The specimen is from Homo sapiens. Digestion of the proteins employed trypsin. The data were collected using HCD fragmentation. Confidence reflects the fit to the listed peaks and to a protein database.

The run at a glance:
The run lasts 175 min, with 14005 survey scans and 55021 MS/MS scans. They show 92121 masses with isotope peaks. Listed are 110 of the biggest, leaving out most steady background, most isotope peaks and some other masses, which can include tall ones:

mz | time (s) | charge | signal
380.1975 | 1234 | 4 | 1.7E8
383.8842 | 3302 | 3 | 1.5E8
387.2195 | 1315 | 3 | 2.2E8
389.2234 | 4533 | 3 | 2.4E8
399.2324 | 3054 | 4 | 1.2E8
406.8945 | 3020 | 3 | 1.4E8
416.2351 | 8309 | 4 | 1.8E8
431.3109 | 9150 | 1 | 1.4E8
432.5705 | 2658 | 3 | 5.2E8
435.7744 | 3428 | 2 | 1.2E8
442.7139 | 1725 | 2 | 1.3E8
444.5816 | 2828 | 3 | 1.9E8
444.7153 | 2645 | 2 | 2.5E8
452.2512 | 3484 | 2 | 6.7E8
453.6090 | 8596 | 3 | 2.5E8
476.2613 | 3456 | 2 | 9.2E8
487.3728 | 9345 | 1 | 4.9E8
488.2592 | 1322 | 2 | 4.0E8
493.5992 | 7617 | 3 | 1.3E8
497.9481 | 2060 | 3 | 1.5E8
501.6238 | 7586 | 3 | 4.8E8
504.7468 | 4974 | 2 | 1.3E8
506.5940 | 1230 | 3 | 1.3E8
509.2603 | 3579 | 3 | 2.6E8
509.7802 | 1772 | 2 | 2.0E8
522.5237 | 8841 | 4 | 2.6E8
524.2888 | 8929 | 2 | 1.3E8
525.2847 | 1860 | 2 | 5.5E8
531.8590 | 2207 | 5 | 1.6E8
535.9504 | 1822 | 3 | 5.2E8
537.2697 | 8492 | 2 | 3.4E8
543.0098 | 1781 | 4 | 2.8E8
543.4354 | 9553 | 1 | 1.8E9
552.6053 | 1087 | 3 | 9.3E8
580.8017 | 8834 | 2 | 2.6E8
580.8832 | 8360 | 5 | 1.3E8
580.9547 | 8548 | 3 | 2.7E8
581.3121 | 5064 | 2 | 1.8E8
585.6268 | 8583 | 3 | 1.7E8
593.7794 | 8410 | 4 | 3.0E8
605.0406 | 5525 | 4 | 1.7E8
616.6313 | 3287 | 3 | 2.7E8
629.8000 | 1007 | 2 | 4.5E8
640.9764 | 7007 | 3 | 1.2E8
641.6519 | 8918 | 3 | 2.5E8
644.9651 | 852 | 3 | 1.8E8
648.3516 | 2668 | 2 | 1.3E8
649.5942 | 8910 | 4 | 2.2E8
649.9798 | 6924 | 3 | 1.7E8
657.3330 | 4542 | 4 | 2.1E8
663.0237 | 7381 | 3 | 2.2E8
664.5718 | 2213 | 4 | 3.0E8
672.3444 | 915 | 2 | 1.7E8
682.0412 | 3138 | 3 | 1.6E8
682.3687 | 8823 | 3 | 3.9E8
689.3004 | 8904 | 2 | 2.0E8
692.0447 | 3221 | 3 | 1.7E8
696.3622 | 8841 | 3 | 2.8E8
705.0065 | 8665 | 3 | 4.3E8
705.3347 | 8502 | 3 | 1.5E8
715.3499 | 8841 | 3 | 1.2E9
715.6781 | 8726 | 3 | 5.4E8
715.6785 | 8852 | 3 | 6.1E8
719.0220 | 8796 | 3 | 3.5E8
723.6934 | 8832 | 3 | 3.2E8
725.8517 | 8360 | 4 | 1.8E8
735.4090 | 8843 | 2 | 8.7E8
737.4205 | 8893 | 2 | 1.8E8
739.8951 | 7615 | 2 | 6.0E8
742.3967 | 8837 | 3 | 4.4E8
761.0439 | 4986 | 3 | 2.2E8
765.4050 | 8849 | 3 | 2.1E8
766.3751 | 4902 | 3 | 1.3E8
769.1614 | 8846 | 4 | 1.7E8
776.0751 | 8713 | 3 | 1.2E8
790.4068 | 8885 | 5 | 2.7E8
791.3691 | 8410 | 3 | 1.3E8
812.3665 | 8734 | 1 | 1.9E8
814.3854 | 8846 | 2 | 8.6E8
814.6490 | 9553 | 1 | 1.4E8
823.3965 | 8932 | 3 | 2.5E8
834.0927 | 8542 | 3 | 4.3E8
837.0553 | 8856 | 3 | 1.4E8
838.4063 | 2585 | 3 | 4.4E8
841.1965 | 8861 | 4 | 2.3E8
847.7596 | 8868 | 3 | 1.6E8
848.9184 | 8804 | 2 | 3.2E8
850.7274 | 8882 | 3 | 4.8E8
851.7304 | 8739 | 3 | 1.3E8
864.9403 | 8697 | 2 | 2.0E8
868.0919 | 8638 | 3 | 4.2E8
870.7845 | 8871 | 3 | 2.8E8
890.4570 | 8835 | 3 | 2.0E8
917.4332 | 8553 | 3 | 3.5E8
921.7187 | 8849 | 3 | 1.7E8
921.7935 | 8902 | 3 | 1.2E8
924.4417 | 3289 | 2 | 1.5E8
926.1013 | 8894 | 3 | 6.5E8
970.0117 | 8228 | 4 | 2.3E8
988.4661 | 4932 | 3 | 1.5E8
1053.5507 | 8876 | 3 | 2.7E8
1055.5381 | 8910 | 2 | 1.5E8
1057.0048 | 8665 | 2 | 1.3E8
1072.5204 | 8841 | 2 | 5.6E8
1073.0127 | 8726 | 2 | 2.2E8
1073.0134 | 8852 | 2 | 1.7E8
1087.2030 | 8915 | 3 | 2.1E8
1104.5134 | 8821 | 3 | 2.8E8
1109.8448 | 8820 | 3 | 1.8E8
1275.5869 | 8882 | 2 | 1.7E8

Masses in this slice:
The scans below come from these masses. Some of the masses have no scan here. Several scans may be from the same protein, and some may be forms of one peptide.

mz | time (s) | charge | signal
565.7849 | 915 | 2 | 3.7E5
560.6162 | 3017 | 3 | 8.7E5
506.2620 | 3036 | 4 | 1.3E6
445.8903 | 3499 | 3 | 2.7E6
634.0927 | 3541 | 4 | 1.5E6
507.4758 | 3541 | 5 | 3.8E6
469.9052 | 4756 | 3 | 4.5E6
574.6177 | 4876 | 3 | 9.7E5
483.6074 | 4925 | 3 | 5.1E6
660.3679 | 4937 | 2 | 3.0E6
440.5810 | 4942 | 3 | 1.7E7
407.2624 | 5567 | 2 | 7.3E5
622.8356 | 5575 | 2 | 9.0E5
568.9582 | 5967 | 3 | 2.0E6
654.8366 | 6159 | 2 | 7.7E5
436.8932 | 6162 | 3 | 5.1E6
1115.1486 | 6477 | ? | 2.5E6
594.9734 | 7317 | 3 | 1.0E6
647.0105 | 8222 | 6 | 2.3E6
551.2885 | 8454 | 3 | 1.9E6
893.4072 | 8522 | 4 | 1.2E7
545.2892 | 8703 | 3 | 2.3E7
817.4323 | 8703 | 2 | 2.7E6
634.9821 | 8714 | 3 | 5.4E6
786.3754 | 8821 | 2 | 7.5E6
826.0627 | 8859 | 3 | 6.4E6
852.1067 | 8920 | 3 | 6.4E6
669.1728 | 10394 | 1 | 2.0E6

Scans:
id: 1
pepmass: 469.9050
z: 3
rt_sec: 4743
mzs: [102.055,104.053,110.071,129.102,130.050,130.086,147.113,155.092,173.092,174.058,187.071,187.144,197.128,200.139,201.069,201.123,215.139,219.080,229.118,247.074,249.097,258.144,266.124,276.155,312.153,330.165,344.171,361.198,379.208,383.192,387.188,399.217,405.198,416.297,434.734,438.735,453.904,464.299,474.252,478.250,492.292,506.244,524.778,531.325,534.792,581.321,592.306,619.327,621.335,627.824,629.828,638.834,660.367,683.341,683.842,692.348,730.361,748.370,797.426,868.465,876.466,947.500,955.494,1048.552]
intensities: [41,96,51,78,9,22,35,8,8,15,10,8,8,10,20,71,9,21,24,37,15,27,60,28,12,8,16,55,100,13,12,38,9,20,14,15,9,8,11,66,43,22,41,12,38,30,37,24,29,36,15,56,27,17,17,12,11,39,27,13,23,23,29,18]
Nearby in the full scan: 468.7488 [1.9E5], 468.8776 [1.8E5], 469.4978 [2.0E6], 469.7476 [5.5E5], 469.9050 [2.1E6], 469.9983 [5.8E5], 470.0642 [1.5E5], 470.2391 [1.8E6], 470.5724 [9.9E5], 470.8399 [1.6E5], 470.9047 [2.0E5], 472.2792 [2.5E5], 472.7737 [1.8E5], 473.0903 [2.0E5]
Putative peptide: MDLTAKELTEEK 99%
From: Malate dehydrogenase, cytoplasmic (MDH1, P40925)
Annotated peaks: y1 (147.11), y2 (276.16), y3 (405.20), y4 (506.24), y5 (619.33), y6 (748.37), y7 (876.47), y7++ (438.74), y8 (947.50), y8++ (474.25), y9 (1048.55), y9++ (524.78), y10++ (581.32), y11++ (638.83), b2 (247.07), y1-H2O (129.10), y1-NH3 (130.09), y2-H2O (258.14), y3-H2O (387.19), y6-H2O (730.36), y11-H2O++ (629.83), a2 (219.08), internal DLT-H2O (312.15), internal DLT (330.17), imm. E (102.06), imm. M (104.05)

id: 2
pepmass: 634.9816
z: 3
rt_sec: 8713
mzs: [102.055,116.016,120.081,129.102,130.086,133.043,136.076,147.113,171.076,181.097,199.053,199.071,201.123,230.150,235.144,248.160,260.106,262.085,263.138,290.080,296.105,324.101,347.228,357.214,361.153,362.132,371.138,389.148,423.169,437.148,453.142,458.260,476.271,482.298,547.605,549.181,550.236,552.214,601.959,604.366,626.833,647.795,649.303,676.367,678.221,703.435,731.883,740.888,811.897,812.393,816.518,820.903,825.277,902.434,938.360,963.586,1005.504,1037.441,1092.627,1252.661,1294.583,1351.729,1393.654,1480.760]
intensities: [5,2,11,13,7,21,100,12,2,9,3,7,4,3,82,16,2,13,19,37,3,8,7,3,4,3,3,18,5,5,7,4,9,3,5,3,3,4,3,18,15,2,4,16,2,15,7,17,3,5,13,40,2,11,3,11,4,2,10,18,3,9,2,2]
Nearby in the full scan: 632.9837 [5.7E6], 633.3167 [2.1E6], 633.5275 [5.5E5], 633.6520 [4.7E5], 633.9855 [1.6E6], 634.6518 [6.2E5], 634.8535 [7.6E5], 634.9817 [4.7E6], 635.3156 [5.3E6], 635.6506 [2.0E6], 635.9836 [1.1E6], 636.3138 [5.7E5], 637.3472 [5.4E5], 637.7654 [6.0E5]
Putative peptide: VYC[Carbamidomethyl]EVC[Carbamidomethyl]EFLVKEVTK 99%
From: Prosaposin (PSAP, P07602)
Annotated peaks: y1 (147.11), y2 (248.16), y3 (347.23), y4 (476.27), y5 (604.37), y6 (703.44), y7 (816.52), y8 (963.59), y8++ (482.30), y9 (1092.63), y10 (1252.66), y10++ (626.83), y11 (1351.73), y11++ (676.37), y12 (1480.76), y12++ (740.89), y13++ (820.90), y13+++ (547.61), y14++ (902.43), y14+++ (601.96), b2 (263.14), b3 (423.17), b4 (552.21), y1-H2O (129.10), y1-NH3 (130.09), y2-H2O (230.15), y4-H2O (458.26), y12-H2O++ (731.88), y13-H2O++ (811.90), y13-NH3++ (812.39), a2 (235.14), internal VT (201.12), internal VC[Carbamidomethyl] (260.11), internal C[Carbamidomethyl]E-CO (262.09), internal C[Carbamidomethyl]E (290.08), internal YC[Carbamidomethyl]-CO (296.11), internal YC[Carbamidomethyl] (324.10), internal VKE (357.21), internal C[Carbamidomethyl]EV-H2O (371.14), internal C[Carbamidomethyl]EV (389.15), internal C[Carbamidomethyl]EF (437.15), internal YC[Carbamidomethyl]E (453.14), internal C[Carbamidomethyl]EVC[Carbamidomethyl] (549.18), internal C[Carbamidomethyl]EFL (550.24), imm. E (102.06), imm. F (120.08), imm. C(cam) (133.04), imm. Y (136.08)

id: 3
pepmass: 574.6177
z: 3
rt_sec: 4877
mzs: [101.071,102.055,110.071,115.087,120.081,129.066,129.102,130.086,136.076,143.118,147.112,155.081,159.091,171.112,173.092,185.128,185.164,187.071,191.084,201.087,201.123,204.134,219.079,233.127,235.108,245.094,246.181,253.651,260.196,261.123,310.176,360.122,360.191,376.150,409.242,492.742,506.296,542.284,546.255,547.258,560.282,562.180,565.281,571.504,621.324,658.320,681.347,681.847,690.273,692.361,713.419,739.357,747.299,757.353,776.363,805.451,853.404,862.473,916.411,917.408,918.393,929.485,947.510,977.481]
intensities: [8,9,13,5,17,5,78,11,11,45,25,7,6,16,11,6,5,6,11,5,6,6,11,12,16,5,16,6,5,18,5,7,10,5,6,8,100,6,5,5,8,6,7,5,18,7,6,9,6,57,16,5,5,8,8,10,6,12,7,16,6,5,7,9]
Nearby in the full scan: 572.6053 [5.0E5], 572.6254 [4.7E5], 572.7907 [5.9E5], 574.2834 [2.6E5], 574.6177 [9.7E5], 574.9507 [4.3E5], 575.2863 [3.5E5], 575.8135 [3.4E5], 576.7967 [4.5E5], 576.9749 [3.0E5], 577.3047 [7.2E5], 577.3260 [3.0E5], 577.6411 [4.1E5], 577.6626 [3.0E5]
Putative peptide: GLKPM[Oxidation]DSN[Deamidated]GLADPYVK 75%; GLKP[Oxidation]MDSN[Deamidated]GLADPYVK 25%
From: Rabphilin-3A (RPH3A, Q9Y2J0)
Annotated peaks under the best match: y1 (147.11), y2 (246.18), y3 (409.24), y4 (506.30), y4++ (253.65), y5 (621.32), y6 (692.36), y7 (805.45), y8 (862.47), y9 (977.48), y14++ (776.36), b2 (171.11), b6 (658.32), b9 (917.41), y1-H2O (129.10), y1-NH3 (130.09), b9-CH4SO (853.40), a2 (143.12), internal LA (185.13), internal AD (187.07), internal PY-CO (233.13), internal PM[Oxidation] (245.09), internal PY (261.12), internal PM[Oxidation]D (360.12), internal PYV (360.19), internal DPY (376.15), internal PM[Oxidation]DSN[Deamidated] (562.18), imm. Y (136.08)

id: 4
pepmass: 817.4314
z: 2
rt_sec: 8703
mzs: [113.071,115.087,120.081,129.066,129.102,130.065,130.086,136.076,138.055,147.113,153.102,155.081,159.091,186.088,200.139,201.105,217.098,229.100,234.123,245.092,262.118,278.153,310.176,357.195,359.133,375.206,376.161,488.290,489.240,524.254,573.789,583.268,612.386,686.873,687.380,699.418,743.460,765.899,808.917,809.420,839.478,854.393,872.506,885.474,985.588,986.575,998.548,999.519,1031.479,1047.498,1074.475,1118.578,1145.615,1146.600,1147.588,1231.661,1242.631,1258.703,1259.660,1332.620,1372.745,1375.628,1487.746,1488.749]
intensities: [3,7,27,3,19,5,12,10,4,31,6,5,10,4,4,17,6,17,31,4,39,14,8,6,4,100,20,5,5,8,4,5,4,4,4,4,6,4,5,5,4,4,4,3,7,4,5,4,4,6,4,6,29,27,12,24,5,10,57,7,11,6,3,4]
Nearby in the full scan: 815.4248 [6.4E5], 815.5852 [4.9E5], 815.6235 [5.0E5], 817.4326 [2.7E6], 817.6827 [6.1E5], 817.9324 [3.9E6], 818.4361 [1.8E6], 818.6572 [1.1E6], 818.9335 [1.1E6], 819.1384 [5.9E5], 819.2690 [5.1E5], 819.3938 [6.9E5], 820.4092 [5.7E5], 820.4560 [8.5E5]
Putative peptide: NFNIC[Carbamidomethyl]LERVIPMK 99%
From: Rabphilin-3A (RPH3A, Q9Y2J0)
Annotated peaks: y1 (147.11), y2 (278.15), y3 (375.21), y4 (488.29), y6 (743.46), y7 (872.51), y8 (985.59), y9 (1145.62), y10 (1258.70), y11 (1372.75), y11++ (686.87), b2 (262.12), b3 (376.16), b4 (489.24), b8 (1047.50), b8++ (524.25), b9++ (573.79), b10 (1259.66), b12 (1487.75), y1-H2O (129.10), y1-NH3 (130.09), y3-H2O (357.20), b2-NH3 (245.09), b3-NH3 (359.13), b10-NH3 (1242.63), a2 (234.12), a10 (1231.66), precursor-NH3++ (808.92), internal PM-CO (201.11), internal PM (229.10), imm. F (120.08), y11++ isotope (687.38), precursor-NH3++ isotope (809.42), b12 isotope (1488.75)

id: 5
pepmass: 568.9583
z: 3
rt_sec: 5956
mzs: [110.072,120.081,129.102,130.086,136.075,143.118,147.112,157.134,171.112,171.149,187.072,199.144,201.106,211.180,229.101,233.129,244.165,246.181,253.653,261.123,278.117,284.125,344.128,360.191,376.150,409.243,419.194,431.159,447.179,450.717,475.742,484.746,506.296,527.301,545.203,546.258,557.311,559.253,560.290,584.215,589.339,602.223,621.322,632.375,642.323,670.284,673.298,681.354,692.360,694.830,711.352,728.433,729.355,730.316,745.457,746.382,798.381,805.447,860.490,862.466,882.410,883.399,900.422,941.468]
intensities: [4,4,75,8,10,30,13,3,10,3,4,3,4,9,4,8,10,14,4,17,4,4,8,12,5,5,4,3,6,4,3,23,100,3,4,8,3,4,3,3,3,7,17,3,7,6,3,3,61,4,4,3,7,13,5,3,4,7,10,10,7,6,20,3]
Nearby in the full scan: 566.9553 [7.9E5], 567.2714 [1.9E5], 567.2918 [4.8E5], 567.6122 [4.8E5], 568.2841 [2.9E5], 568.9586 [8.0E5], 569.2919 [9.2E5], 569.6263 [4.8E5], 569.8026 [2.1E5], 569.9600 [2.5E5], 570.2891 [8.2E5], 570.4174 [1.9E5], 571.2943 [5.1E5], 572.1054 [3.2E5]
Putative peptide: GLKPMDSNGLADPYVK 99%
From: Rabphilin-3A (RPH3A, Q9Y2J0)
Annotated peaks: y1 (147.11), y2 (246.18), y3 (409.24), y4 (506.30), y4++ (253.65), y5 (621.32), y6 (692.36), y7 (805.45), y8 (862.47), b2 (171.11), b5 (527.30), b6 (642.32), b7 (729.36), b9 (900.42), b9++ (450.72), y1-H2O (129.10), y1-NH3 (130.09), y13-H2O++ (694.83), b7-H2O (711.35), b9-H2O (882.41), b9-NH3 (883.40), a2 (143.12), internal AD (187.07), internal PM-CO (201.11), internal PM (229.10), internal PY-CO (233.13), internal PY (261.12), internal ADP (284.13), internal PMD (344.13), internal PYV (360.19), internal DPY (376.15), internal PMDS (431.16), internal PMDSN (545.20), internal PMDSNG (602.22), imm. Y (136.08)

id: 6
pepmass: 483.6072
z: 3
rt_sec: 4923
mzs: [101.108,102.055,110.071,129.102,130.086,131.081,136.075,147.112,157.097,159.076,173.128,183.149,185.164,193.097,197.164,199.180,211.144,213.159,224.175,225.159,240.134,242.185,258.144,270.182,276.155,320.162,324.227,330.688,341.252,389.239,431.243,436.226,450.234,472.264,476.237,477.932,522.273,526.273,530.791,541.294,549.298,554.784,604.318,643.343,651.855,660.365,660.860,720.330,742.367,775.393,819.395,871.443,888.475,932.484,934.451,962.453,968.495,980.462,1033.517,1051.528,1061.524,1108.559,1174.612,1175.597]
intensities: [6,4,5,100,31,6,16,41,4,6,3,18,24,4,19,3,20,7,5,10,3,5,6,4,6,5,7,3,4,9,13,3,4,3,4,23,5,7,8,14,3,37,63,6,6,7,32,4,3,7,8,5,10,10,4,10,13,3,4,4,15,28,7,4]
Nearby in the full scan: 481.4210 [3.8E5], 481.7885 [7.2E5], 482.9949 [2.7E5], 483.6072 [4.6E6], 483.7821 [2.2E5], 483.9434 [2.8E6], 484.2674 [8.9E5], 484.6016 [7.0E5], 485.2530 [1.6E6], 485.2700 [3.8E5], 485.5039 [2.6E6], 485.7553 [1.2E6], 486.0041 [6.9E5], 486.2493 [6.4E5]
Putative peptide: KLVGYLDRN[Deamidated]LEK 99%
From: Prosaposin (PSAP, P07602)
Annotated peaks: y1 (147.11), y2 (276.16), y3 (389.24), y5 (660.37), y5++ (330.69), y6 (775.39), y7 (888.48), y8++ (526.27), y9 (1108.56), y9++ (554.78), y10++ (604.32), y11++ (660.86), b2 (242.19), b3 (341.25), b9++ (530.79), b11++ (651.86), y1-H2O (129.10), y1-NH3 (130.09), y2-H2O (258.14), y5-NH3 (643.34), y7-NH3 (871.44), y7-NH3++ (436.23), b2-H2O (224.18), b2-NH3 (225.16), b3-NH3 (324.23), b9-NH3++ (522.27), a1 (101.11), precursor-NH3+++ (477.93), internal VG (157.10), internal LV-CO (185.16), internal LV (213.16), internal LVG (270.18), internal VGY (320.16), imm. E (102.06), imm. Y (136.08)

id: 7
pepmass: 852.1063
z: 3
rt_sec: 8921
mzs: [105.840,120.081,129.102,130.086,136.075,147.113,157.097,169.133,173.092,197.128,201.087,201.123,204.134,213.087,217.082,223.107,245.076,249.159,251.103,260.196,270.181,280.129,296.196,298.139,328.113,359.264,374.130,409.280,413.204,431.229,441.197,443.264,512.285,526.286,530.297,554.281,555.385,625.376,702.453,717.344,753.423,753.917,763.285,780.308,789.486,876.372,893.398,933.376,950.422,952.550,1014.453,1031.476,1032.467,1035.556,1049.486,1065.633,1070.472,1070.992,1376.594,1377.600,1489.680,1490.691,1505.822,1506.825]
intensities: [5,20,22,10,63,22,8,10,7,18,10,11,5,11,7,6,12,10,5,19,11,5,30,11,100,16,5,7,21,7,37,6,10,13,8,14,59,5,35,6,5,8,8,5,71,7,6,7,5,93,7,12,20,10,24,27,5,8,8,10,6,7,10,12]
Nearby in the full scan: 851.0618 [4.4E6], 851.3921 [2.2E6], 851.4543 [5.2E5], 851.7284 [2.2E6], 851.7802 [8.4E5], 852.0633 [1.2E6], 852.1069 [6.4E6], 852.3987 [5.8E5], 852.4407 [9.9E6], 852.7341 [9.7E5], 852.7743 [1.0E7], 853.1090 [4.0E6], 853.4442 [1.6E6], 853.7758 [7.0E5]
Putative peptide: GVISDGNSYGVPDDLLYSFPVVIK 99%
From: Malate dehydrogenase, cytoplasmic (MDH1, P40925)
Annotated peaks: y1 (147.11), y2 (260.20), y3 (359.26), y5 (555.39), y6 (702.45), y7 (789.49), y8 (952.55), y9 (1065.63), y13 (1505.82), b2 (157.10), b3 (270.18), b9 (893.40), b10 (950.42), b11 (1049.49), b14 (1376.59), b15 (1489.68), y1-NH3 (130.09), b9-NH3 (876.37), b11-H2O (1031.48), b11-NH3 (1032.47), a2 (129.10), internal VP-CO (169.13), internal VP (197.13), internal IS (201.12), internal PD (213.09), internal SY-CO (223.11), internal SY (251.10), internal PVV (296.20), internal PDD (328.11), internal SDGN (374.13), internal PVVI (409.28), internal SFPV (431.23), internal PDDL (441.20), internal FPVV (443.26), internal PDDLL (554.28), internal PDDLLY (717.34), imm. F (120.08), imm. Y (136.08), b14 isotope (1377.60), b15 isotope (1490.69), y13 isotope (1506.83)

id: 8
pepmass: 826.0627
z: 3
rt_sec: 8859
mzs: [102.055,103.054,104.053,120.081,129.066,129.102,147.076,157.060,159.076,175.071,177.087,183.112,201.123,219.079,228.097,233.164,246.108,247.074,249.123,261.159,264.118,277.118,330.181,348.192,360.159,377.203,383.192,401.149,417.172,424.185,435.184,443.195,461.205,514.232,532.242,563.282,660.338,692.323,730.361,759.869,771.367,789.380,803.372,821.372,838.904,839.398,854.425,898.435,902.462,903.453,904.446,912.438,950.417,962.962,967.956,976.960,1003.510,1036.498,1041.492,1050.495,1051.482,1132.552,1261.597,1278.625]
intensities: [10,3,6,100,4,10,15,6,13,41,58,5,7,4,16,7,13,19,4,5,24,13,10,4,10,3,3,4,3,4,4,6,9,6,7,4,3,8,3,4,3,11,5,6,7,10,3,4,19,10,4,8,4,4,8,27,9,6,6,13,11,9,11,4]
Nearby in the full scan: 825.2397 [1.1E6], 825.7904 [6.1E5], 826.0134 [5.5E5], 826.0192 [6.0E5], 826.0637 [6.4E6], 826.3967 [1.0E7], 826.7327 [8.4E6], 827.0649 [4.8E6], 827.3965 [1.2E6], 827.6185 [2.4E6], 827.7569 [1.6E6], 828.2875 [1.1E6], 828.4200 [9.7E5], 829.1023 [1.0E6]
Putative peptide: MDLTAKELTEEKESAFEFLSSA 99%
From: Malate dehydrogenase, cytoplasmic (MDH1, P40925)
Annotated peaks: y2 (177.09), y3 (264.12), y4 (377.20), b2 (247.07), b3 (360.16), b4 (461.21), b5 (532.24), b6 (660.34), b7 (789.38), b8 (902.46), b9 (1003.51), b10 (1132.55), b11 (1261.60), b13++ (759.87), b15++ (838.90), b16++ (912.44), b17++ (976.96), b18++ (1050.50), y2-H2O (159.08), y3-H2O (246.11), b4-H2O (443.20), b5-H2O (514.23), b7-H2O (771.37), b17-H2O++ (967.96), b18-H2O++ (1041.49), a2 (219.08), internal SS-CO (147.08), internal SS-H2O (157.06), internal SS (175.07), internal LS-H2O (183.11), internal LS (201.12), internal FL-CO (233.16), internal FE-CO (249.12), internal FL (261.16), internal FE (277.12), internal FLS-H2O (330.18), internal FLS (348.19), internal FEF (424.19), internal ESAF (435.18), imm. E (102.06), imm. M (104.05), imm. F (120.08), b15++ isotope (839.40)

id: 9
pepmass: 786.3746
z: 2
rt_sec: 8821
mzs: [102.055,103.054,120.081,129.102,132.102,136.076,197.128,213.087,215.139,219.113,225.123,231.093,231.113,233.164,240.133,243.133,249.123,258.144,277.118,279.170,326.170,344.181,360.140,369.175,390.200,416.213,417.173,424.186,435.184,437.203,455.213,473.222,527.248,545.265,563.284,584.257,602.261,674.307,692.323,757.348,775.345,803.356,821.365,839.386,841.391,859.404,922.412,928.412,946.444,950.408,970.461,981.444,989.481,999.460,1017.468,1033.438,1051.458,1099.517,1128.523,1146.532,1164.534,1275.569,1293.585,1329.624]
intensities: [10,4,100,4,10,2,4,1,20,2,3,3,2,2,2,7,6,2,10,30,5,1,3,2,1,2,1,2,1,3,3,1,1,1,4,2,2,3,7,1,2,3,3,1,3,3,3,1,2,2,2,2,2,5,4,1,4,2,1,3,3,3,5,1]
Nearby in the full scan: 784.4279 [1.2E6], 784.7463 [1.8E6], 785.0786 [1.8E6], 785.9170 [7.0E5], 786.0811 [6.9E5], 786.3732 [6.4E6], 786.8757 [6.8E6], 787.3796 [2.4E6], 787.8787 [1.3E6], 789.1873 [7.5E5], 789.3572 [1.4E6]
Putative peptide: ELTEEKESAFEFL 99%
From: Malate dehydrogenase, cytoplasmic (MDH1, P40925)
Annotated peaks: y1 (132.10), y2 (279.17), y9 (1099.52), y11 (1329.62), b2 (243.13), b3 (344.18), b4 (473.22), b5 (602.26), b7 (859.40), b8 (946.44), b9 (1017.47), b10 (1164.53), b11 (1293.59), y3-H2O (390.20), b2-H2O (225.12), b3-H2O (326.17), b4-H2O (455.21), b5-H2O (584.26), b7-H2O (841.39), b8-H2O (928.41), b9-H2O (999.46), b10-H2O (1146.53), b11-H2O (1275.57), a1 (102.06), a2 (215.14), a9 (989.48), internal AF (219.11), internal EK-H2O (240.13), internal FE-CO (249.12), internal EK (258.14), internal FE (277.12), internal TEE (360.14), internal KESA (416.21), internal FEF (424.19), internal ESAF (435.18), imm. F (120.08)

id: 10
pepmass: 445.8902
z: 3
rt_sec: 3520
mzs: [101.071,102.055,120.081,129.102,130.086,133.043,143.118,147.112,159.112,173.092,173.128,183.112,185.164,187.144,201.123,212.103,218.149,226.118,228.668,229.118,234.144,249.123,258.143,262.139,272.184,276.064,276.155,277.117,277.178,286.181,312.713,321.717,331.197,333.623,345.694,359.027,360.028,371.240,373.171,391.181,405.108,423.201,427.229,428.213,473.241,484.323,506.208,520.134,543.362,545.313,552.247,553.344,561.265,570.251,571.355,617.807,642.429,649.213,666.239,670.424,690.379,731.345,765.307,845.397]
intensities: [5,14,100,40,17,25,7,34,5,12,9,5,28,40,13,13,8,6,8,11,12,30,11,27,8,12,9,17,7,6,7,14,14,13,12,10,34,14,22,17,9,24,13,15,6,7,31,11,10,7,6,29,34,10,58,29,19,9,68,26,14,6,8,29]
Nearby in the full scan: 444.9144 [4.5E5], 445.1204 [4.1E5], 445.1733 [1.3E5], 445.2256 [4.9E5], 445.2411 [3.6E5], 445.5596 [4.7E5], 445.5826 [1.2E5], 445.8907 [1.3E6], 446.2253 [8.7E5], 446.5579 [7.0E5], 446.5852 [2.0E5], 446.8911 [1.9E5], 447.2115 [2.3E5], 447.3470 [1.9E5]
Putative peptide: TLRISVC[Carbamidomethyl]DEDK 99%
From: Rabphilin-3A (RPH3A, Q9Y2J0) (or a close relative)
Annotated peaks: y1 (147.11), y2 (262.14), y3 (391.18), y4 (506.21), y5 (666.24), y5++ (333.62), y6 (765.31), y9++ (561.27), y10++ (617.81), b3 (371.24), b4 (484.32), b5 (571.36), b5++ (286.18), b6 (670.42), b8++ (473.24), y1-H2O (129.10), y1-NH3 (130.09), y3-H2O (373.17), y5-NH3 (649.21), b5-H2O (553.34), b5-H2O++ (277.18), a2 (187.14), a5 (543.36), a6 (642.43), internal IS-CO (173.13), internal IS-H2O (183.11), internal IS (201.12), internal C[Carbamidomethyl]D (276.06), internal C[Carbamidomethyl]DE (405.11), internal C[Carbamidomethyl]DED (520.13), imm. E (102.06), imm. C(cam) (133.04)

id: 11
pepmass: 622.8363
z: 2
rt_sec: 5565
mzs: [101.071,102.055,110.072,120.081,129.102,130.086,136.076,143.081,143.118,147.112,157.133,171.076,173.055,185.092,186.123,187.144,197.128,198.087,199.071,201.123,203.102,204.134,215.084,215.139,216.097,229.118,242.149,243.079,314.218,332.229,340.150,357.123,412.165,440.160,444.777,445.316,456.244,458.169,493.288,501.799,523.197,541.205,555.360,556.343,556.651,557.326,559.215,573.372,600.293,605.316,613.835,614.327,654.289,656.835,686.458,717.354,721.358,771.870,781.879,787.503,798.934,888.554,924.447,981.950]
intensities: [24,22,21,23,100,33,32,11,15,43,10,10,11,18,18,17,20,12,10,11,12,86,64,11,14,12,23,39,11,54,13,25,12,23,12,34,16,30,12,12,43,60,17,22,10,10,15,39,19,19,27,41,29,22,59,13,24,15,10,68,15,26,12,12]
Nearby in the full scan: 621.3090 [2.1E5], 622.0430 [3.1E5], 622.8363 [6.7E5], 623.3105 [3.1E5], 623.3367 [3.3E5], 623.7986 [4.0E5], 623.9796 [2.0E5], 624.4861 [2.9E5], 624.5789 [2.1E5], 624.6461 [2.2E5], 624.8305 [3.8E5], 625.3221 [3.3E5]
Putative peptide: C[Pyro-carbamidomethyl]VNTTLQIKGK 75%
From: Adenylyl cyclase-associated protein 1 (CAP1, Q01518), if the peptide is right
Annotated peaks: y1 (147.11), y2 (204.13), y3 (332.23), y4 (445.32), y5 (573.37), y6 (686.46), y7 (787.50), y8 (888.55), y8++ (444.78), y9++ (501.80), b2 (243.08), b3 (357.12), b4 (458.17), b5 (559.22), y1-H2O (129.10), y1-NH3 (130.09), y2-H2O (186.12), y3-H2O (314.22), y5-NH3 (556.34), y9-NH3++ (493.29), b4-H2O (440.16), b5-H2O (541.21), b6-H2O (654.29), a2 (215.08), precursor-H2O++ (613.84), precursor-NH3++ (614.33), internal TT-H2O (185.09), internal TL-CO (187.14), internal TL-H2O (197.13), internal NT-H2O (198.09), internal TT (203.10), internal TL (215.14), internal NT (216.10), internal LQ (242.15), imm. Q (101.07)

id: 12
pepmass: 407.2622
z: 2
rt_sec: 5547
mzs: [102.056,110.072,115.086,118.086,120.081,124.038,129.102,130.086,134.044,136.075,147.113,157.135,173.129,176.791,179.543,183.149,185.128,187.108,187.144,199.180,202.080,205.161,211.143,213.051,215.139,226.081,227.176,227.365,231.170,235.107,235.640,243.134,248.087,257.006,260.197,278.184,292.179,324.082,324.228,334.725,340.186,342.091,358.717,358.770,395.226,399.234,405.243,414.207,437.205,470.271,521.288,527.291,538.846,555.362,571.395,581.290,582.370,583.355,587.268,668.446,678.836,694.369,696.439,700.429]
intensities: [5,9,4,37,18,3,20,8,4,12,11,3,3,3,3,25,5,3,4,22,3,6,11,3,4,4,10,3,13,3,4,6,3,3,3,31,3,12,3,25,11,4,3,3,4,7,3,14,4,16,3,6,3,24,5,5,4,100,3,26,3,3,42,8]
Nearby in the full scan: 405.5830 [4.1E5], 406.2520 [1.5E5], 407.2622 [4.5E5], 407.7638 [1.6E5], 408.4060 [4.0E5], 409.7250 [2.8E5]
Putative peptide: LERALLV 98%
From: Adenylyl cyclase-associated protein 1 (CAP1, Q01518)
Annotated peaks: y1 (118.09), y2 (231.17), y5 (571.40), y6 (700.43), b2 (243.13), b3 (399.23), b4 (470.27), b4++ (235.64), b5 (583.36), b5++ (292.18), b6 (696.44), a2 (215.14), a5 (555.36), a6 (668.45), imm. E (102.06)

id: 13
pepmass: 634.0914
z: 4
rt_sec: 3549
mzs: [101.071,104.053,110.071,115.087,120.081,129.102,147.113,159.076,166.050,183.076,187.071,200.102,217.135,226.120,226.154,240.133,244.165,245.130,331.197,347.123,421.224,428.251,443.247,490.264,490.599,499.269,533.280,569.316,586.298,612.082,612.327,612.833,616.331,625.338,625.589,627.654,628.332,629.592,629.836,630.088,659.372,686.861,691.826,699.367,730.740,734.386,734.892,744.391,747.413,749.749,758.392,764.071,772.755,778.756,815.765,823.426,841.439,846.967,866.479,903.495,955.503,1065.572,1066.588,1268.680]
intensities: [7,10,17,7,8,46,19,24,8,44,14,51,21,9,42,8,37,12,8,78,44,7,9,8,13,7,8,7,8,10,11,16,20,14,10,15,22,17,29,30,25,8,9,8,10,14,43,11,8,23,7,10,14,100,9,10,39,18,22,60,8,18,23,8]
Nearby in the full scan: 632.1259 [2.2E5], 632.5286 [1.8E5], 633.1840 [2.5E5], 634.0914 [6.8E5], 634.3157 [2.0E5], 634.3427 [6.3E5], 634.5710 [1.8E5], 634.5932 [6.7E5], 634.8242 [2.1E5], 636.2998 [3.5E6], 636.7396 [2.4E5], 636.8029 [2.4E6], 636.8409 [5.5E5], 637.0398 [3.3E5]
Putative peptide: AQSGPVRSGPKPFSAPKPQTSPSPK 99%
From: Adenylyl cyclase-associated protein 1 (CAP1, Q01518)
Annotated peaks: y1 (147.11), y2 (244.17), y3 (331.20), y4 (428.25), y6 (616.33), y7 (744.39), y8 (841.44), y8++ (421.22), y10 (1066.59), y11++ (569.32), y12++ (612.83), y14++ (734.89), y14+++ (490.26), y21+++ (730.74), y22+++ (749.75), y23+++ (778.76), b2 (200.10), b11 (1065.57), b15++ (734.39), b17++ (846.97), b23+++ (764.07), y1-H2O (129.10), y2-H2O (226.15), y8-H2O (823.43), b2-NH3 (183.08), precursor-H2O++++ (629.59), precursor-NH3++++ (629.84), internal SA (159.08), internal PF-CO (217.14), internal PQ (226.12), internal PF (245.13), imm. Q (101.07), imm. F (120.08), y14+++ isotope (490.60), precursor-NH3++++ isotope (630.09)

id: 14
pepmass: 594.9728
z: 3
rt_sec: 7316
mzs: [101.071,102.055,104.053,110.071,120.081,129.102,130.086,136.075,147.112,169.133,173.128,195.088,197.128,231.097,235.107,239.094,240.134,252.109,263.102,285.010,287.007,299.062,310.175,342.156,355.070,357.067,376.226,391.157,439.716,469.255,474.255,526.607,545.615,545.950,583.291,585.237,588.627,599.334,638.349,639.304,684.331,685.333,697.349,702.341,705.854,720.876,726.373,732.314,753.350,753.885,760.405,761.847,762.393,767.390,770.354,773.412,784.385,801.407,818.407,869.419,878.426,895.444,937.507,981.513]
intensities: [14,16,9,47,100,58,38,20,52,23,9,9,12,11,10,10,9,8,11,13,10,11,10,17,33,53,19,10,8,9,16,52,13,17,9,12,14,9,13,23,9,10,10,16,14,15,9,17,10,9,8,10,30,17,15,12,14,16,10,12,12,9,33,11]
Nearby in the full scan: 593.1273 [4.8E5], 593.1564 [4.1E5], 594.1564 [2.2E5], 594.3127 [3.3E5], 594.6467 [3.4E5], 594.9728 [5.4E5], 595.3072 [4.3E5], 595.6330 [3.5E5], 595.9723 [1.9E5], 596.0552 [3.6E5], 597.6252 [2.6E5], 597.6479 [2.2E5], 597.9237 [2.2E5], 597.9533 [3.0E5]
Putative peptide: FGHNEFIGETRFSLK as its M+1 isotope 99%
From: Rabphilin-3A (RPH3A, Q9Y2J0)
Annotated peaks: y1 (147.11), y6++ (376.23), y8 (937.51), y8++ (469.26), y10++ (599.33), y12++ (720.88), y13+++ (526.61), y14+++ (545.62), b3 (342.16), b5 (585.24), b6 (732.31), y1-H2O (129.10), y1-NH3 (130.09), b13-NH3++ (753.35), precursor-H2O+++ (588.63), imm. E (102.06), imm. H (110.07), imm. F (120.08), y14+++ isotope (545.95)

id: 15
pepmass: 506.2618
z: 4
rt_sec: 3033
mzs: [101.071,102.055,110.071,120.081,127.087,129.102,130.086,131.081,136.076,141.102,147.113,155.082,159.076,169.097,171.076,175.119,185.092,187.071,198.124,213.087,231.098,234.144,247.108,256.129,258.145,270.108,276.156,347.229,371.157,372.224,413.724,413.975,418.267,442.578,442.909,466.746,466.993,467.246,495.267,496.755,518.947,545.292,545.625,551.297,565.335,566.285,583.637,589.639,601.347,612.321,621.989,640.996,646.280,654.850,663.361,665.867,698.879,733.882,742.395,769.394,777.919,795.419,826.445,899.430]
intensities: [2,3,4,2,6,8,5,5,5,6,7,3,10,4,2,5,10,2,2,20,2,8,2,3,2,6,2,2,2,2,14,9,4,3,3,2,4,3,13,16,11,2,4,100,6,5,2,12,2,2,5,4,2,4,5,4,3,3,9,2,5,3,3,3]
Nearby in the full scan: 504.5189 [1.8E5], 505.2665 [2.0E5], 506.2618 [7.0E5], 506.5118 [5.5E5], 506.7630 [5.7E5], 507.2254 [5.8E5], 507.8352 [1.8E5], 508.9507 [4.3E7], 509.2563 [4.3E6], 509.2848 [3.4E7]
Putative peptide: TGPDPASAPGRGNYGPPVRR 90%
From: Rabphilin-3A (RPH3A, Q9Y2J0)
Annotated peaks: y1 (175.12), y12++ (663.36), y12+++ (442.58), y13++ (698.88), y14++ (742.40), y14+++ (495.27), y15++ (777.92), y15+++ (518.95), y16++ (826.45), y16+++ (551.30), y17+++ (589.64), y18+++ (621.99), y18++++ (466.75), y19+++ (641.00), b2 (159.08), b3 (256.13), b4 (371.16), y12-NH3++ (654.85), y14-NH3++ (733.88), y15-NH3++ (769.39), a2 (131.08), internal GP-CO (127.09), internal PA-CO (141.10), internal GP (155.08), internal PA (169.10), internal PD-CO (185.09), internal PD (213.09), internal GPD (270.11), imm. Y (136.08), y12+++ isotope (442.91), y18++++ isotope (466.99), y18++++ 2nd isotope (467.25)

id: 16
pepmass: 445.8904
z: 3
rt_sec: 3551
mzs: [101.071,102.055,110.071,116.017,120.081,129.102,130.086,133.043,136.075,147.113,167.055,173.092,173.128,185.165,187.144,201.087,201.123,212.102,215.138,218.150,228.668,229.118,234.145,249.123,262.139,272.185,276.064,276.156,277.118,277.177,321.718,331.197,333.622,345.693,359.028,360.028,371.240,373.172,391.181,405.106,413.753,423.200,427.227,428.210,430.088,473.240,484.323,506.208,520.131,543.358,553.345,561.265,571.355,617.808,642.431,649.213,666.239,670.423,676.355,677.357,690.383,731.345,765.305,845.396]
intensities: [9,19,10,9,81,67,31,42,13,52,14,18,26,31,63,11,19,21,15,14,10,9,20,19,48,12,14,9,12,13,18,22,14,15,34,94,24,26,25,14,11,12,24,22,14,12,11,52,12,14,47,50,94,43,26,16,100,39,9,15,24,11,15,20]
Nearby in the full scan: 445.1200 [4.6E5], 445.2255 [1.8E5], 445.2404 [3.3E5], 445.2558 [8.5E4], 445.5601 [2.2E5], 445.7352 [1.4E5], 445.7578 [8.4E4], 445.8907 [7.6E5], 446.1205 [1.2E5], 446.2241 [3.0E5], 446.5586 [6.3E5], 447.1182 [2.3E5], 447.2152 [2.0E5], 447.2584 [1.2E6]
The same precursor as scan 10. Shared peaks include that scan's y2, y3, y4, y5, y5++, y6, y9++ and y10++.
Putative peptide: TLRISVC[Carbamidomethyl]DEDK 99%
From: Rabphilin-3A (RPH3A, Q9Y2J0) (or a close relative)
Annotated peaks: y1 (147.11), y2 (262.14), y3 (391.18), y4 (506.21), y5 (666.24), y5++ (333.62), y6 (765.31), y9++ (561.27), y10++ (617.81), b2 (215.14), b3 (371.24), b4 (484.32), b5 (571.36), b6 (670.42), b8++ (473.24), y1-H2O (129.10), y1-NH3 (130.09), y3-H2O (373.17), y5-NH3 (649.21), b5-H2O (553.35), b5-H2O++ (277.18), a2 (187.14), a5 (543.36), a6 (642.43), internal IS-CO (173.13), internal IS (201.12), internal C[Carbamidomethyl]D (276.06), internal C[Carbamidomethyl]DE (405.11), internal C[Carbamidomethyl]DED (520.13), imm. E (102.06), imm. C(cam) (133.04)

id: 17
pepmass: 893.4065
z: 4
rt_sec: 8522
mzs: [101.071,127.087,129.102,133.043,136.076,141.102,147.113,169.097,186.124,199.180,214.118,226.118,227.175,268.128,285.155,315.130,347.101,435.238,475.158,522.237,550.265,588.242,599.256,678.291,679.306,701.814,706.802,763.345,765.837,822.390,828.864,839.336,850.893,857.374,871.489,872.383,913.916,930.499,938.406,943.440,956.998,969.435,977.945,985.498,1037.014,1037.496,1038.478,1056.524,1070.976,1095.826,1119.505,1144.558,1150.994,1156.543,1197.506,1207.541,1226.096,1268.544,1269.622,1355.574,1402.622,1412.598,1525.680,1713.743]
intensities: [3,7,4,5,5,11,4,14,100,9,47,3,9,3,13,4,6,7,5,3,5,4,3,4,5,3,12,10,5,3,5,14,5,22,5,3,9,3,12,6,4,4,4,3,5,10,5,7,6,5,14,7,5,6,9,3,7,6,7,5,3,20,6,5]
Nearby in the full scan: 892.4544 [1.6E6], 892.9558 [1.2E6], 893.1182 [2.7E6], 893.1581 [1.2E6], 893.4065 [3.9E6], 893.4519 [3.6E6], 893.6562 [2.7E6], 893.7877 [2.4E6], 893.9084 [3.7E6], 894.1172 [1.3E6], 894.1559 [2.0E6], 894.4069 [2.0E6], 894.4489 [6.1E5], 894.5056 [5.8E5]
Putative peptide: NVAGDGVNRC[Carbamidomethyl]ILC[Carbamidomethyl]GEQLGMLGSAC[Carbamidomethyl]VVC[Carbamidomethyl]EDC[Carbamidomethyl]KK as its M+1 isotope 99%
From: Rabphilin-3A (RPH3A, Q9Y2J0)
Annotated peaks: y1 (147.11), y3 (435.24), y4 (550.27), y5 (679.31), y6 (839.34), y7 (938.41), y9 (1197.51), y9++ (599.26), y10 (1268.54), y11 (1355.57), y11++ (678.29), y12 (1412.60), y12++ (706.80), y13 (1525.68), y13++ (763.35), y14++ (828.86), y15 (1713.74), y15++ (857.37), y16++ (913.92), y17++ (977.95), y19++ (1070.98), y20++ (1150.99), y21++ (1207.54), y27+++ (1038.48), y29+++ (1095.83), y30+++ (1119.51), b2 (214.12), b3 (285.16), b10++ (522.24), b11 (1156.54), y1-H2O (129.10), y17-NH3++ (969.44), b3-NH3 (268.13), a2 (186.12), internal IL-CO (199.18), internal IL (227.18), internal GEQ (315.13), internal C[Carbamidomethyl]GE (347.10), internal C[Carbamidomethyl]GEQ (475.16), imm. Q (101.07), imm. C(cam) (133.04)

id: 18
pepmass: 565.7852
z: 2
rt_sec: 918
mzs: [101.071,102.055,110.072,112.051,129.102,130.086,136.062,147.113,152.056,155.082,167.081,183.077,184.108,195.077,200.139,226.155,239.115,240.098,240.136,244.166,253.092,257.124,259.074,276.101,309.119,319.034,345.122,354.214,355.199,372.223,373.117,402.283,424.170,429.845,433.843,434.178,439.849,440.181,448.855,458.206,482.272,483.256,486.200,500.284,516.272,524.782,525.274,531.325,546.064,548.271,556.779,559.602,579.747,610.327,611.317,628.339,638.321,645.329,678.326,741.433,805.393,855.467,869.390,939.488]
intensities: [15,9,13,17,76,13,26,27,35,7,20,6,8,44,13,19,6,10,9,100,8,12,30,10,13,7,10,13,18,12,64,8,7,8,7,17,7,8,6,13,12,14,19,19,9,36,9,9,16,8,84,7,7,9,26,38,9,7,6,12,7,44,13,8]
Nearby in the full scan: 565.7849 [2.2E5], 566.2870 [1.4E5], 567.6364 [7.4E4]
Putative peptide: QM[Oxidation]NLQQQPK 99%
From: Serine/threonine-protein kinase PAK 1 (PAK1, Q13153) (or a close relative)
Annotated peaks: y1 (147.11), y2 (244.17), y3 (372.22), y4 (500.28), y5 (628.34), y6 (741.43), y7 (855.47), b2 (276.10), y1-H2O (129.10), y1-NH3 (130.09), y2-H2O (226.16), y3-H2O (354.21), y3-NH3 (355.20), y4-H2O (482.27), y4-NH3 (483.26), y5-NH3 (611.32), b2-NH3 (259.07), b3-NH3 (373.12), b4-NH3 (486.20), b7-H2O (869.39), a1 (101.07), precursor-H2O++ (556.78), internal QQ (257.12)

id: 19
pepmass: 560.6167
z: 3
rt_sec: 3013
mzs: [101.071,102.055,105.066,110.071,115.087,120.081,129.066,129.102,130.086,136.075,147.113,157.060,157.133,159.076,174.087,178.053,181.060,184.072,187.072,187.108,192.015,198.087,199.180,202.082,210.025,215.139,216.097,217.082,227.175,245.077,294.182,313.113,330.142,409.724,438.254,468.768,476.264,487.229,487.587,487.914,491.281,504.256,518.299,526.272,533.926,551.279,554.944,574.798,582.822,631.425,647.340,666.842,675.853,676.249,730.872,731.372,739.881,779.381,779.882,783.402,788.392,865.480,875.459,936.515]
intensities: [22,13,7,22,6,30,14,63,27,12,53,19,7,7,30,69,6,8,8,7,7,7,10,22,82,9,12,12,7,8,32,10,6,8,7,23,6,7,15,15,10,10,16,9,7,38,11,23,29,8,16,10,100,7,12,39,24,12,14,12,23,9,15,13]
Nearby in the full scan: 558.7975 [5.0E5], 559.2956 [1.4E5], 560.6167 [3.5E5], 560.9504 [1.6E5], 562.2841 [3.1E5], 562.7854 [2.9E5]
Putative peptide: NSQGEEVAQRSTVFK 99%
From: Lamin-B1 (LMNB1, P20700)
Annotated peaks: y1 (147.11), y2 (294.18), y7 (865.48), y8 (936.52), y8++ (468.77), y9++ (518.30), y10++ (582.82), y11++ (647.34), y12++ (675.85), y13++ (739.88), y14++ (783.40), b2 (202.08), b3 (330.14), y1-H2O (129.10), y1-NH3 (130.09), y12-H2O++ (666.84), y13-H2O++ (730.87), y13-NH3++ (731.37), b2-H2O (184.07), b3-NH3 (313.11), a2 (174.09), precursor-NH3+++ (554.94), internal GE-CO (159.08), internal GE (187.07), internal SQ-H2O (198.09), internal SQ (216.10), imm. Q (101.07), imm. E (102.06), imm. F (120.08)

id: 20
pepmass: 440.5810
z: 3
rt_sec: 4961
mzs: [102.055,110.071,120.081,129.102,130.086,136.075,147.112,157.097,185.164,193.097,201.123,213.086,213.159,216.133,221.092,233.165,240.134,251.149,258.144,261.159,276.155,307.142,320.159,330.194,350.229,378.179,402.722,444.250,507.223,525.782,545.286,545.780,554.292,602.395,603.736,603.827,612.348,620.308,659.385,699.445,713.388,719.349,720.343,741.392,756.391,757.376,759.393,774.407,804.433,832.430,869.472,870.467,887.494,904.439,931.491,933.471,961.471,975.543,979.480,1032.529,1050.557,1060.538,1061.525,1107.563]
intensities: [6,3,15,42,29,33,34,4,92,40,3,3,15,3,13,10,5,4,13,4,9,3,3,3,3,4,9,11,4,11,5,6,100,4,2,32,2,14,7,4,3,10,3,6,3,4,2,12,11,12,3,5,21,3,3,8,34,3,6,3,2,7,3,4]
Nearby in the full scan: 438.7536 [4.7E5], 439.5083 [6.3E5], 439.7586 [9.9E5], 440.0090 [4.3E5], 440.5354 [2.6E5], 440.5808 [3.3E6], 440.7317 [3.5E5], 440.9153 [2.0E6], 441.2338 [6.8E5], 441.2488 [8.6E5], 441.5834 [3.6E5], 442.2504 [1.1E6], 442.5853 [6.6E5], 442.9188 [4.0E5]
Putative peptide: LVGYLDRNLEK 99%
From: Prosaposin (PSAP, P07602)
Annotated peaks: y1 (147.11), y2 (276.16), y5 (659.39), y5++ (330.19), y6 (774.41), y7 (887.49), y7++ (444.25), y8 (1050.56), y8++ (525.78), y9++ (554.29), y10++ (603.83), b2 (213.16), b8 (931.49), y1-H2O (129.10), y1-NH3 (130.09), y2-H2O (258.14), y6-H2O (756.39), y6-NH3 (757.38), y7-NH3 (870.47), y9-H2O++ (545.29), y9-NH3++ (545.78), a2 (185.16), internal VG (157.10), internal GY-CO (193.10), internal GY (221.09), internal VGY (320.16), imm. E (102.06), imm. Y (136.08)

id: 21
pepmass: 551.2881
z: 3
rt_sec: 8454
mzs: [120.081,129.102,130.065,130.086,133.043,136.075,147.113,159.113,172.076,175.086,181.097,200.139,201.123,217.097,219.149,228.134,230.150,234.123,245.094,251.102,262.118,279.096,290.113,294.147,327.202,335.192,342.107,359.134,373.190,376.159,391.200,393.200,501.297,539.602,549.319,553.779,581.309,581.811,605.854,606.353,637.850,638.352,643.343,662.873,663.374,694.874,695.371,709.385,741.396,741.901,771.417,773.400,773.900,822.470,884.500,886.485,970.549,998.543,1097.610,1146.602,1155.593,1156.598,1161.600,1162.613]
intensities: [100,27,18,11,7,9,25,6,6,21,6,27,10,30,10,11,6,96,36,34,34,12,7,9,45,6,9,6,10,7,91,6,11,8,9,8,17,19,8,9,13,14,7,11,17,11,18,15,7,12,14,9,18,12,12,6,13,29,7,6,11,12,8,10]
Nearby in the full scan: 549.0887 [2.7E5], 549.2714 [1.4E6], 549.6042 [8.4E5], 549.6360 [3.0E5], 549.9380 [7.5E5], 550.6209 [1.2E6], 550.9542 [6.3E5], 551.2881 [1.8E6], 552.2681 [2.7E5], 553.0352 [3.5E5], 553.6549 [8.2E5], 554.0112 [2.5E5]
Putative peptide: NFNIC[Carbamidomethyl]LERVIPM[Oxidation]K as its M+2 isotope 95%
From: Rabphilin-3A (RPH3A, Q9Y2J0)
Annotated peaks: y1 (147.11), y2 (294.15), y3 (391.20), y8++ (501.30), y9 (1161.60), y9++ (581.31), y10++ (637.85), y11++ (694.87), b2 (262.12), b3 (376.16), y1-H2O (129.10), y1-NH3 (130.09), y2-CH4SO (230.15), y3-CH4SO (327.20), y3-H2O (373.19), y9-CH4SO (1097.61), y10-CH4SO++ (605.85), y11-CH4SO++ (662.87), b2-NH3 (245.09), b3-NH3 (359.13), a2 (234.12), internal NI-CO (200.14), internal NI (228.13), imm. F (120.08), imm. C(cam) (133.04), y9++ isotope (581.81), y10-CH4SO++ isotope (606.35), y10++ isotope (638.35), y11-CH4SO++ isotope (663.37), y11++ isotope (695.37), y9 isotope (1162.61)

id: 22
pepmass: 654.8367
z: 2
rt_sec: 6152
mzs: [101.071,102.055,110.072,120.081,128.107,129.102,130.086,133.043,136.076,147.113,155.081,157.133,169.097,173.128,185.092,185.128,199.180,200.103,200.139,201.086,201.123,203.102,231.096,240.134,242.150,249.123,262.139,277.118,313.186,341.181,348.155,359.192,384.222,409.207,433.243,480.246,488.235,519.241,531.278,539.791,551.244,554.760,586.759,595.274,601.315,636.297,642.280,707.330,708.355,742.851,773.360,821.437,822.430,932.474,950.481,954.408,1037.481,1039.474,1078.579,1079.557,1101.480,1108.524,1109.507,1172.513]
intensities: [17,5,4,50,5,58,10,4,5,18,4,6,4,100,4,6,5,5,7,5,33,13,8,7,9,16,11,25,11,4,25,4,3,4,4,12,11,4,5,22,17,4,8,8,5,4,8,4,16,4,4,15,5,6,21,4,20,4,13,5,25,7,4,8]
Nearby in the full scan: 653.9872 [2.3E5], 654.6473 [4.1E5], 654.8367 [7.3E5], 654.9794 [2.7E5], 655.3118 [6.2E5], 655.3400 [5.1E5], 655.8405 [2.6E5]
Putative peptide: TEKEILDAFDK 99%
From: Prosaposin (PSAP, P07602)
Annotated peaks: y1 (147.11), y2 (262.14), y3 (409.21), y4 (480.25), y5 (595.27), y6 (708.36), y7 (821.44), y8 (950.48), y9 (1078.58), y9++ (539.79), b2 (231.10), b3 (359.19), b4 (488.24), b5 (601.32), y1-H2O (129.10), y1-NH3 (130.09), y8-H2O (932.47), y9-NH3++ (531.28), b3-H2O (341.18), a2 (203.10), imm. E (102.06), imm. F (120.08)
Further peaks fit a co-eluting peptide: TVFEALQAPAC[Carbamidomethyl]HENM[Oxidation]VK, 3+, precursor 654.31. Ions: b2 (201.12), y5 (636.30), y6 (773.36), y9 (1101.48), y10 (1172.51)

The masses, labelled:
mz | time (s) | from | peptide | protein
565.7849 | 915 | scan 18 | QM[Oxidation]NLQQQPK | PAK1 (or a close relative)
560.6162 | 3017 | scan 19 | NSQGEEVAQRSTVFK | LMNB1
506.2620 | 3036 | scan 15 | TGPDPASAPGRGNYGPPVRR | RPH3A
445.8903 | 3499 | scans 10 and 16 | TLRISVC[Carbamidomethyl]DEDK | RPH3A (or a close relative)
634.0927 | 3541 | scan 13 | AQSGPVRSGPKPFSAPKPQTSPSPK | CAP1
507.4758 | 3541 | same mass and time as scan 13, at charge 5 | AQSGPVRSGPKPFSAPKPQTSPSPK | CAP1
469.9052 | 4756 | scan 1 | MDLTAKELTEEK | MDH1
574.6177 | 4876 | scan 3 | GLKPM[Oxidation]DSN[Deamidated]GLADPYVK (site uncertain) | RPH3A
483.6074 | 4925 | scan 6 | KLVGYLDRN[Deamidated]LEK | PSAP
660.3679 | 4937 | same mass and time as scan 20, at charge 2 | LVGYLDRNLEK | PSAP
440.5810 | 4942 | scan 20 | LVGYLDRNLEK | PSAP
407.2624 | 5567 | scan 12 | LERALLV | CAP1
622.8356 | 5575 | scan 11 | C[Pyro-carbamidomethyl]VNTTLQIKGK (uncertain) | CAP1, if the peptide is right
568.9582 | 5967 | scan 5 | GLKPMDSNGLADPYVK | RPH3A
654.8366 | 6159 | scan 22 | TEKEILDAFDK | PSAP
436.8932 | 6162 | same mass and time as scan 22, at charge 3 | TEKEILDAFDK | PSAP
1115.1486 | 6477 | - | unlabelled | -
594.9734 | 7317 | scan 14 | FGHNEFIGETRFSLK as its M+1 isotope | RPH3A
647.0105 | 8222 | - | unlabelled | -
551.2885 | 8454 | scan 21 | NFNIC[Carbamidomethyl]LERVIPM[Oxidation]K as its M+2 isotope | RPH3A
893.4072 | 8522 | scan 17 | NVAGDGVNRC[Carbamidomethyl]ILC[Carbamidomethyl]GEQLGMLGSAC[Carbamidomethyl]VVC[Carbamidomethyl]EDC[Carbamidomethyl]KK as its M+1 isotope | RPH3A
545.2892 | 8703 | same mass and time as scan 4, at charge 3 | NFNIC[Carbamidomethyl]LERVIPMK | RPH3A
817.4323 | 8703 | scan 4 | NFNIC[Carbamidomethyl]LERVIPMK | RPH3A
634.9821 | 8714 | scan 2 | VYC[Carbamidomethyl]EVC[Carbamidomethyl]EFLVKEVTK | PSAP
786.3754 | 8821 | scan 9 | ELTEEKESAFEFL | MDH1
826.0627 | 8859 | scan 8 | MDLTAKELTEEKESAFEFLSSA | MDH1
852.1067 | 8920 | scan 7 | GVISDGNSYGVPDDLLYSFPVVIK | MDH1
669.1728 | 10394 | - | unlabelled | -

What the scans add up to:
- Scans 1, 7, 8 and 9: 4 peptides of Malate dehydrogenase, cytoplasmic (MDH1, P40925). These scans cover residues 270-293 and 313-334 of its 334 residues.
- Scans 2, 6, 20 and 22: 4 peptides of Prosaposin (PSAP, P07602). These scans cover residues 313-327, 334-344 and 414-425 of its 524 residues.
- Scans 3, 4, 5, 10, 14, 15, 16, 17 and 21: 6 peptides of Rabphilin-3A (RPH3A, Q9Y2J0). These scans cover residues 89-120, 216-235, 418-433, 477-502 and 511-523 of its 694 residues. 1 of the peptides could also come from a close relative.
- Scans 12 and 13: 2 peptides of Adenylyl cyclase-associated protein 1 (CAP1, Q01518). These scans cover residues 82-88 and 288-312 of its 475 residues. Scan 11 may belong here too.